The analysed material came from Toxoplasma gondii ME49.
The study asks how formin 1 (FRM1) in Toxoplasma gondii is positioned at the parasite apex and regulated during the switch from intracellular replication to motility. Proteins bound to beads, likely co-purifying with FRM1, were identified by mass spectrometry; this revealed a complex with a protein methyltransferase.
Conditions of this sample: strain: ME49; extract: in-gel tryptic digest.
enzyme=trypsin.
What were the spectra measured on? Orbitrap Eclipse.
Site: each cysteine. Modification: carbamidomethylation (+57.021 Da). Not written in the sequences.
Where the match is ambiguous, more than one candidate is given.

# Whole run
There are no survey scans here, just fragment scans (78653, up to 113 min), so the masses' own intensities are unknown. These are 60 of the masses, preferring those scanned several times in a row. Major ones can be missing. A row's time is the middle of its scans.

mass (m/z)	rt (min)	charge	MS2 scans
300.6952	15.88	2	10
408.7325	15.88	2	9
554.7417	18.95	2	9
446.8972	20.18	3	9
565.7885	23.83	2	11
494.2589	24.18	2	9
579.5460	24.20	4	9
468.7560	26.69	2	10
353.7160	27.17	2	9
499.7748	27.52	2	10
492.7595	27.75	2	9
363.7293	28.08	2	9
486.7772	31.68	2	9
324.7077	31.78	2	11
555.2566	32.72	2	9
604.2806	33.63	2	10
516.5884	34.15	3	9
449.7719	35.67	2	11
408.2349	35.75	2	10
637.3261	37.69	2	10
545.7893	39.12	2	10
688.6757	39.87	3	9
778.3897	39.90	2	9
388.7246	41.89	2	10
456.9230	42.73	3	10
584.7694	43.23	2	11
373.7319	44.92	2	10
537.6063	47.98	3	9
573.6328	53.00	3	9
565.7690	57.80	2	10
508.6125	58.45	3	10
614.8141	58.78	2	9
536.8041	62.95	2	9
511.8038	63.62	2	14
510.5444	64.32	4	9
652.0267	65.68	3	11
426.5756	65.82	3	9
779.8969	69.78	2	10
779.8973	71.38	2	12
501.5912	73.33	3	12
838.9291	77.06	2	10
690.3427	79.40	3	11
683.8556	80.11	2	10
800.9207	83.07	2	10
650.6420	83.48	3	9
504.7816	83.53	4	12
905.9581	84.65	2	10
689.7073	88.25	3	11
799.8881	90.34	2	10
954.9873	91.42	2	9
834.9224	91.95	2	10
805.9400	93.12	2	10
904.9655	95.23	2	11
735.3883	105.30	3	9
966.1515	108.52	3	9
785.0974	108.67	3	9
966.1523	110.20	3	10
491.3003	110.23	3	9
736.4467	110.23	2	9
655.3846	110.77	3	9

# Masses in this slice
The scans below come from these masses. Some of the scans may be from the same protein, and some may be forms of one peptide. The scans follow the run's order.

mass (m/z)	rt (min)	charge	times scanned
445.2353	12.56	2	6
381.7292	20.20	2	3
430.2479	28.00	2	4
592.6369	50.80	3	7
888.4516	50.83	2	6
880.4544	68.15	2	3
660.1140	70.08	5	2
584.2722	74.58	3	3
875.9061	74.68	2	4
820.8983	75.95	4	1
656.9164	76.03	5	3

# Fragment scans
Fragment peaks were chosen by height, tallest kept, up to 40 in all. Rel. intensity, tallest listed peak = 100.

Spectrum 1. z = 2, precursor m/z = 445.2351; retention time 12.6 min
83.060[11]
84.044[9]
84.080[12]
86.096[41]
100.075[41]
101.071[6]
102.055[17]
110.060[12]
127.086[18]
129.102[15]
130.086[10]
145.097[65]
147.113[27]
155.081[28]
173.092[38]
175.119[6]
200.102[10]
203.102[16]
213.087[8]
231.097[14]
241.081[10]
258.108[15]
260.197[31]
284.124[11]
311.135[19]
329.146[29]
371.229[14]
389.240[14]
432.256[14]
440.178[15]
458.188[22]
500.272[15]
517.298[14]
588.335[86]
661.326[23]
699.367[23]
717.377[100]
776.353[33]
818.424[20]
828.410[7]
First choice: ATEAQEIK
Assignment confidence: firm, 99%
From: Uncharacterized protein (TGME49_231410, A0A125YYF7)
Assignments: {"147.113": "y1", "260.197": "y2", "389.240": "y3", "517.298": "y4", "588.335": "y5", "717.377": "y6", "818.424": "y7", "173.092": "b2", "129.102": "y1-18", "130.086": "y1-17", "371.229": "y3-18", "500.272": "y4-17", "699.367": "y6-18", "155.081": "b2-18", "284.124": "b3-18", "145.097": "a2", "200.102": "internal-AQ", "203.102": "internal-TE-28", "213.087": "internal-TE-18", "231.097": "internal-TE", "258.108": "internal-QE", "311.135": "internal-EAQ-18", "329.146": "internal-EAQ", "458.188": "internal-EAQE", "84.044": "imm. E-18", "84.080": "imm. K-17", "86.096": "imm. L/I", "101.071": "imm. Q", "102.055": "imm. E"}

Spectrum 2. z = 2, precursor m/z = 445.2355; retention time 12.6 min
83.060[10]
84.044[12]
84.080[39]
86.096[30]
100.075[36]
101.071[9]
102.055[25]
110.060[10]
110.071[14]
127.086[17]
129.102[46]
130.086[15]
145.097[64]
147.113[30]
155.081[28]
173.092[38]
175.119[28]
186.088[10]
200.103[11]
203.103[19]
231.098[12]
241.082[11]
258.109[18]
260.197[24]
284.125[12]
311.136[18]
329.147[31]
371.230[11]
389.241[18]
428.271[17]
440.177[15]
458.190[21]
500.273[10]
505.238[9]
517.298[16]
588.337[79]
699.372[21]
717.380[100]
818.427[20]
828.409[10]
Same precursor as scan 1 and at about the same time. The peaks in common include that scan's b2, y1, y2, y3, y4, y5, y6 and y7.
First choice: ATEAQEIK
Assignment confidence: firm, 99%
From: Uncharacterized protein (TGME49_231410, A0A125YYF7)
Assignments: {"147.113": "y1", "260.197": "y2", "389.241": "y3", "517.298": "y4", "588.337": "y5", "717.380": "y6", "818.427": "y7", "173.092": "b2", "129.102": "y1-18", "130.086": "y1-17", "371.230": "y3-18", "500.273": "y4-17", "699.372": "y6-18", "155.081": "b2-18", "284.125": "b3-18", "145.097": "a2", "200.103": "internal-AQ", "203.103": "internal-TE-28", "231.098": "internal-TE", "258.109": "internal-QE", "311.136": "internal-EAQ-18", "329.147": "internal-EAQ", "458.190": "internal-EAQE", "84.044": "imm. E-18", "84.080": "imm. K-17", "86.096": "imm. L/I", "101.071": "imm. Q", "102.055": "imm. E"}

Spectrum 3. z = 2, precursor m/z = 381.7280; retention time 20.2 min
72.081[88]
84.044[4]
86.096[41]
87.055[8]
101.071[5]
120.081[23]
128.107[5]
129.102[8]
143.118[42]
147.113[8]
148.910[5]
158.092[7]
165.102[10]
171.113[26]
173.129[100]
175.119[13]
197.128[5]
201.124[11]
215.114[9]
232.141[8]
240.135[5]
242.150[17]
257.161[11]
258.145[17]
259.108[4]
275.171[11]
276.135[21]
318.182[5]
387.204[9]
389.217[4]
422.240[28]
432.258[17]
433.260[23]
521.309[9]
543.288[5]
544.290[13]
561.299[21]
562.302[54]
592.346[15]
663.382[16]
First choice: VAAVFQK
Assignment confidence: firm, 99%
From: Uncharacterized protein (TGME49_231410, A0A125YYF7)
Assignments: {"147.113": "y1", "275.171": "y2", "422.240": "y3", "521.309": "y4", "592.346": "y5", "663.382": "y6", "171.113": "b2", "242.150": "b3", "129.102": "y1-18", "257.161": "y2-18", "258.145": "y2-17", "143.118": "a2", "276.135": "internal-FQ", "318.182": "internal-AVF", "389.217": "internal-AAVF", "72.081": "imm. V", "84.044": "imm. Q-17", "101.071": "imm. Q", "120.081": "imm. F"}

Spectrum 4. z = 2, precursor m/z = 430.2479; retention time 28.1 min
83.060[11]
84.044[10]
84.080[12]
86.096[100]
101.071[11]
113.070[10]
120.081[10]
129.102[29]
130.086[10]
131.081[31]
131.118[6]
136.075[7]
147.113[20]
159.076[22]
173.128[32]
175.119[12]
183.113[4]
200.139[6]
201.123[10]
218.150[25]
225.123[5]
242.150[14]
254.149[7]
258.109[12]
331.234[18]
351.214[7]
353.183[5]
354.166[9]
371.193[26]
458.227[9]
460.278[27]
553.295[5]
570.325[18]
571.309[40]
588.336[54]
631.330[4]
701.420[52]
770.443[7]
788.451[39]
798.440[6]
First choice: ASLQELAK
Assignment confidence: firm, 99%
From: Uncharacterized protein (TGME49_231410, A0A125YYF7)
Assignments: {"147.113": "y1", "218.150": "y2", "331.234": "y3", "460.278": "y4", "588.336": "y5", "701.420": "y6", "351.214": "y6(2+)", "788.451": "y7", "159.076": "b2", "129.102": "y1-18", "130.086": "y1-17", "200.139": "y2-18", "201.123": "y2-17", "570.325": "y5-18", "571.309": "y5-17", "770.443": "y7-18", "254.149": "b3-18", "131.081": "a2", "242.150": "internal-LQ", "258.109": "internal-QE", "353.183": "internal-LQE-18", "371.193": "internal-LQE", "458.227": "internal-SLQE", "84.044": "imm. E-18", "84.080": "imm. K-17", "86.096": "imm. L/I", "101.071": "imm. Q"}

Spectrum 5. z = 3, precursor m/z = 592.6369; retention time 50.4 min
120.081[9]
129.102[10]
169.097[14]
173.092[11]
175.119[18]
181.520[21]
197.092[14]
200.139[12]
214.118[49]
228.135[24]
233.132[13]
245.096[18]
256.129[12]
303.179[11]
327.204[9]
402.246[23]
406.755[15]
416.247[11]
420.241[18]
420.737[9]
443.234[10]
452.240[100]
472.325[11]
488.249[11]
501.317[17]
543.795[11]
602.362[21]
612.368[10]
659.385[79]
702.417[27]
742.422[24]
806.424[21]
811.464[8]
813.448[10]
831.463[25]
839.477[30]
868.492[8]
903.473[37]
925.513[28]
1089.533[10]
First choice: VNLSTATADPM[Oxidation]GTVVQR
Assignment confidence: firm, 99%
From: Uncharacterized protein (TGME49_231410, A0A125YYF7)
Assignments: {"175.119": "y1", "303.179": "y2", "402.246": "y3", "501.317": "y4", "602.362": "y5", "659.385": "y6", "806.424": "y7", "903.473": "y8", "452.240": "y8(2+)", "1089.533": "y10", "214.118": "b2", "327.204": "b3", "742.422": "y7-64", "839.477": "y8-64", "420.241": "y8-64(2+)", "443.234": "y8-18(2+)", "197.092": "b2-17", "173.092": "internal-TA", "200.139": "internal-NL-28", "228.135": "internal-NL", "245.096": "internal-PM[Oxidation]"}

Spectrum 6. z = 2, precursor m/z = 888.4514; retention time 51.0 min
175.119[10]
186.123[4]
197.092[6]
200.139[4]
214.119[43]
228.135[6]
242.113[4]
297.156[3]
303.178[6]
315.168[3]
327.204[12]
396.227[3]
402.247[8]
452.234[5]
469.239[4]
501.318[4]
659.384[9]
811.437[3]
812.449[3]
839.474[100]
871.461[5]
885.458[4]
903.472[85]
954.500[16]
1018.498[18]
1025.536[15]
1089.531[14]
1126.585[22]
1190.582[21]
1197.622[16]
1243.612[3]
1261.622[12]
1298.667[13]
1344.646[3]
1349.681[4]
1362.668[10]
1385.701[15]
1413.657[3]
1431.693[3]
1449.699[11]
Same neutral mass as scan 5, in a different charge state. The peaks in common include that scan's y1, y2, y3, y4, y6, y8, y8(2+) and y10.
First choice: VNLSTATADPM[Oxidation]GTVVQR
Assignment confidence: firm, 99%
From: Uncharacterized protein (TGME49_231410, A0A125YYF7)
Assignments: {"175.119": "y1", "303.178": "y2", "402.247": "y3", "501.318": "y4", "659.384": "y6", "903.472": "y8", "452.234": "y8(2+)", "1018.498": "y9", "1089.531": "y10", "1190.582": "y11", "1261.622": "y12", "1362.668": "y13", "1449.699": "y14", "214.119": "b2", "327.204": "b3", "839.474": "y8-64", "885.458": "y8-18", "954.500": "y9-64", "1025.536": "y10-64", "1126.585": "y11-64", "1197.622": "y12-64", "1243.612": "y12-18", "1298.667": "y13-64", "1344.646": "y13-18", "1385.701": "y14-64", "1431.693": "y14-18", "197.092": "b2-17", "396.227": "b4-18", "186.123": "a2", "200.139": "internal-NL-28", "228.135": "internal-NL", "297.156": "internal-NLS-18", "315.168": "internal-NLS"}

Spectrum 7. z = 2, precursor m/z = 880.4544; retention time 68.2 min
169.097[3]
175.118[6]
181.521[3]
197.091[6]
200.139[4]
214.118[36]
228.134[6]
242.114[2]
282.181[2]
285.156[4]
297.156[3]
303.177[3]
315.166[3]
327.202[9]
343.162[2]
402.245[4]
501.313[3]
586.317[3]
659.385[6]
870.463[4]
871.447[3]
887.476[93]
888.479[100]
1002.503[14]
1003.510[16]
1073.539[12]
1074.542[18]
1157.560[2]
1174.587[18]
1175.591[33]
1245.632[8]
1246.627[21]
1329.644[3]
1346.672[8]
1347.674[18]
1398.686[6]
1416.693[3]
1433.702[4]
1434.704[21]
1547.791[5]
Against scan 6, the neutral mass is about 15.99 Da lighter. Recurring here: that scan's b2, b3, y1, y2, y3, y4 and y6. Shifted by that mass: scan 6's y8 to 887.476, y9 to 1002.503, y10 to 1073.539, y11 to 1174.587, y12 to 1245.632.
First choice: VNLSTATADPMGTVVQR
Assignment confidence: firm, 99%
From: Uncharacterized protein (TGME49_231410, A0A125YYF7)
Assignments: {"175.118": "y1", "303.177": "y2", "402.245": "y3", "501.313": "y4", "659.385": "y6", "887.476": "y8", "1002.503": "y9", "1073.539": "y10", "1174.587": "y11", "1245.632": "y12", "1346.672": "y13", "1433.702": "y14", "214.118": "b2", "327.202": "b3", "586.317": "b6", "1157.560": "y11-17", "1329.644": "y13-17", "197.091": "b2-17", "871.447": "p-18(2+)", "200.139": "internal-NL-28", "228.134": "internal-NL", "297.156": "internal-NLS-18", "315.166": "internal-NLS", "888.479": "y8 M+1", "1003.510": "y9 M+1"}

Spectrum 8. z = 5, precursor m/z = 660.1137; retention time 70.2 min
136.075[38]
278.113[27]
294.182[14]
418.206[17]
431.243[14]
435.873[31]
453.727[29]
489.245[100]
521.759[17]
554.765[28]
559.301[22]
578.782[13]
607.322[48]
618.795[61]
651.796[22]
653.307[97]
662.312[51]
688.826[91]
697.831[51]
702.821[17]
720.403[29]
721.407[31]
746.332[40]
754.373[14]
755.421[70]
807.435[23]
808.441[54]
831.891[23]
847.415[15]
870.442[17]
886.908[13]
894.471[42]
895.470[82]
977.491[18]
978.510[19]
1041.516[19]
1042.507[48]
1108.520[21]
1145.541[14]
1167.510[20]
First choice: SRPELHDAAMQSAIQGLSGSDGAM[Oxidation]DPVGAHFK
Assignment confidence: firm, 99%
From: Uncharacterized protein (TGME49_231410, A0A125YYF7)
Assignments: {"294.182": "y2", "431.243": "y3", "559.301": "y5", "755.421": "y7", "870.442": "y8", "1145.541": "y11", "702.821": "y14(2+)", "746.332": "y15(2+)", "418.206": "b7(2+)", "453.727": "b8(2+)", "977.491": "b9", "489.245": "b9(2+)", "1108.520": "b10", "554.765": "b10(2+)", "618.795": "b11(2+)", "662.312": "b12(2+)", "697.831": "b13(2+)", "754.373": "b14(2+)", "886.908": "y18-17(2+)", "653.307": "b12-18(2+)", "688.826": "b13-18(2+)"}
Likely co-fragmented peptide: YNM[Oxidation]SSIGDFLR (2+), giving b2 278.113, y5 607.322, y6 720.403, y7 807.435, y8 894.471

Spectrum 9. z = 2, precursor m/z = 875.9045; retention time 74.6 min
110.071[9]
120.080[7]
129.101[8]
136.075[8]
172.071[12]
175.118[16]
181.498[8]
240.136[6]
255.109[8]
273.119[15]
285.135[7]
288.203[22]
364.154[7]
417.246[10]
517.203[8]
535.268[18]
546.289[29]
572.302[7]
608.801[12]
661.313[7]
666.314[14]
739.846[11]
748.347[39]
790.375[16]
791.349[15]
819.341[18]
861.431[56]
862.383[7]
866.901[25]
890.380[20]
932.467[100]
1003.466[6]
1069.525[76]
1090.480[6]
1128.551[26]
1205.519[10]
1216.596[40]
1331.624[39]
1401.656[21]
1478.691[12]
First choice: GNTFDFHALSDEELR
Assignment confidence: firm, 99%
From: Uncharacterized protein (TGME49_231410, A0A125YYF7)
Assignments: {"175.118": "y1", "288.203": "y2", "417.246": "y3", "546.289": "y4", "661.313": "y5", "748.347": "y6", "861.431": "y7", "932.467": "y8", "1069.525": "y9", "535.268": "y9(2+)", "1216.596": "y10", "608.801": "y10(2+)", "1331.624": "y11", "666.314": "y11(2+)", "1478.691": "y12", "739.846": "y12(2+)", "790.375": "y13(2+)", "172.071": "b2", "273.119": "b3", "819.341": "b7", "890.380": "b8", "1003.466": "b9", "1205.519": "b11", "255.109": "b3-18", "517.203": "b5-18", "791.349": "a7", "862.383": "a8", "866.901": "p-18(2+)", "285.135": "internal-FH", "110.071": "imm. H", "120.080": "imm. F"}

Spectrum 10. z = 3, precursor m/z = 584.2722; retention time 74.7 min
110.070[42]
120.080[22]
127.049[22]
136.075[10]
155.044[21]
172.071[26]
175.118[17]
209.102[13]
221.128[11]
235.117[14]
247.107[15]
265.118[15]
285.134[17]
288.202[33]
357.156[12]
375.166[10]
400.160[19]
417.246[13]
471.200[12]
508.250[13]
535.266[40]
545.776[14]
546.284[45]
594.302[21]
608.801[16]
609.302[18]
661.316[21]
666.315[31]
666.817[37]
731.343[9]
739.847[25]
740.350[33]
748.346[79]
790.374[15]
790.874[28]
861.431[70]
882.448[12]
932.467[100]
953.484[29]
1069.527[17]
Same neutral mass as scan 9, at another charge and at about the same time. Recurring here: scan 9's y7, y8, y9, y9(2+), y10(2+), y11(2+), y12(2+) and y13(2+).
First choice: GNTFDFHALSDEELR
Assignment confidence: firm, 99%
From: Uncharacterized protein (TGME49_231410, A0A125YYF7)
Assignments: {"175.118": "y1", "288.202": "y2", "417.246": "y3", "546.284": "y4", "661.316": "y5", "748.346": "y6", "861.431": "y7", "932.467": "y8", "1069.527": "y9", "535.266": "y9(2+)", "608.801": "y10(2+)", "666.315": "y11(2+)", "739.847": "y12(2+)", "790.374": "y13(2+)", "172.071": "b2", "155.044": "b2-17", "209.102": "internal-HA", "285.134": "internal-FH", "400.160": "internal-DFH", "471.200": "internal-DFHA", "110.070": "imm. H", "120.080": "imm. F", "609.302": "y10(2+) M+1", "666.817": "y11(2+) M+1", "740.350": "y12(2+) M+1", "790.874": "y13(2+) M+1"}

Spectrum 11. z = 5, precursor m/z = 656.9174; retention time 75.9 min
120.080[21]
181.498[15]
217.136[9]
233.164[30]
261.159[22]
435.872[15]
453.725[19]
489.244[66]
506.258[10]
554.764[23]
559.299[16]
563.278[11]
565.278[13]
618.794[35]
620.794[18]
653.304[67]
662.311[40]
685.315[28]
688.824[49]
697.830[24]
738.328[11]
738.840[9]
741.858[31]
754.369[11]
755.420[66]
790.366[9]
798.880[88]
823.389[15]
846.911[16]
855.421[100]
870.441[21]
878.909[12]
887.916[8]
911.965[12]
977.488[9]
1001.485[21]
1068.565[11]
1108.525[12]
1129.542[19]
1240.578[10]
Relative to scan 8, the neutral mass is about 15.98 Da lighter. The peaks in common include that scan's b10(2+), b11(2+), b12(2+), b13(2+), b14(2+), y5, y7 and y8. Moved by the same mass, divided by the ion's charge: that scan's y11 to 1129.542, y15(2+) to 738.328.
First choice: SRPELHDAAMQSAIQGLSGSDGAMDPVGAHFK
Assignment confidence: good, 90%
From: Uncharacterized protein (TGME49_231410, A0A125YYF7)
Assignments: {"559.299": "y5", "755.420": "y7", "870.441": "y8", "1001.485": "y9", "1129.542": "y11", "565.278": "y11(2+)", "738.328": "y15(2+)", "823.389": "y17(2+)", "453.725": "b8(2+)", "977.488": "b9", "489.244": "b9(2+)", "1108.525": "b10", "554.764": "b10(2+)", "618.794": "b11(2+)", "662.311": "b12(2+)", "697.830": "b13(2+)", "754.369": "b14(2+)", "846.911": "b16(2+)", "878.909": "y18-17(2+)", "688.824": "b13-18(2+)", "120.080": "imm. F"}

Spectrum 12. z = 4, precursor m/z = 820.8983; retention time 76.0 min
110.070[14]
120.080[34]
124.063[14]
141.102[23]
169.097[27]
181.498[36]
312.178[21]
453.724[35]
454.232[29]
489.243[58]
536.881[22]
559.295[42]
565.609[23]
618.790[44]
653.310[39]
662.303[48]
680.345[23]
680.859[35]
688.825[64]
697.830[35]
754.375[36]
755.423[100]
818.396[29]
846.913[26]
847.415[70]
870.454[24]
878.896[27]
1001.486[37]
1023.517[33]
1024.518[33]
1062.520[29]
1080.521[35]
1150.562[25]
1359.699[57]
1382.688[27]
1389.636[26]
The same neutral mass as scan 11, at another charge and at about the same time. Recurring here: that scan's b12(2+), b13(2+), b14(2+), b16(2+), y5, y7, y8 and y9.
First choice: SRPELHDAAMQSAIQGLSGSDGAMDPVGAHFK
Assignment confidence: good, 90%
From: Uncharacterized protein (TGME49_231410, A0A125YYF7)
Assignments: {"559.295": "y5", "755.423": "y7", "870.454": "y8", "1001.486": "y9", "653.310": "y20(3+)", "453.724": "b8(2+)", "489.243": "b9(2+)", "618.790": "b11(2+)", "662.303": "b12(2+)", "697.830": "b13(2+)", "754.375": "b14(2+)", "818.396": "b15(2+)", "846.913": "b16(2+)", "878.896": "y18-17(2+)", "688.825": "b13-18(2+)", "110.070": "imm. H", "120.080": "imm. F"}

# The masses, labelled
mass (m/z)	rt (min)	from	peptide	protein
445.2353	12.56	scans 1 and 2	ATEAQEIK	Uncharacterized protein (A0A125YYF7)
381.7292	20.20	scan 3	VAAVFQK	Uncharacterized protein (A0A125YYF7)
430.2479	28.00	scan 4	ASLQELAK	Uncharacterized protein (A0A125YYF7)
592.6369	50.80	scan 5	VNLSTATADPM[Oxidation]GTVVQR	Uncharacterized protein (A0A125YYF7)
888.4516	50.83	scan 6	VNLSTATADPM[Oxidation]GTVVQR	Uncharacterized protein (A0A125YYF7)
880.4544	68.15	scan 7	VNLSTATADPMGTVVQR	Uncharacterized protein (A0A125YYF7)
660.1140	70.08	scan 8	SRPELHDAAMQSAIQGLSGSDGAM[Oxidation]DPVGAHFK	Uncharacterized protein (A0A125YYF7)
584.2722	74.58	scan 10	GNTFDFHALSDEELR	Uncharacterized protein (A0A125YYF7)
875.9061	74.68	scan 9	GNTFDFHALSDEELR	Uncharacterized protein (A0A125YYF7)
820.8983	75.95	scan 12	SRPELHDAAMQSAIQGLSGSDGAMDPVGAHFK	Uncharacterized protein (A0A125YYF7)
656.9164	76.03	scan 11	SRPELHDAAMQSAIQGLSGSDGAMDPVGAHFK	Uncharacterized protein (A0A125YYF7)

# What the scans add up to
- Scans 1, 2, 3, 4, 5, 6, 7, 8, 9, 10, 11 and 12: 6 peptides of Uncharacterized protein (TGME49_231410, A0A125YYF7). These scans cover residues 401-464, 477-484 and 493-507 of its 571 residues.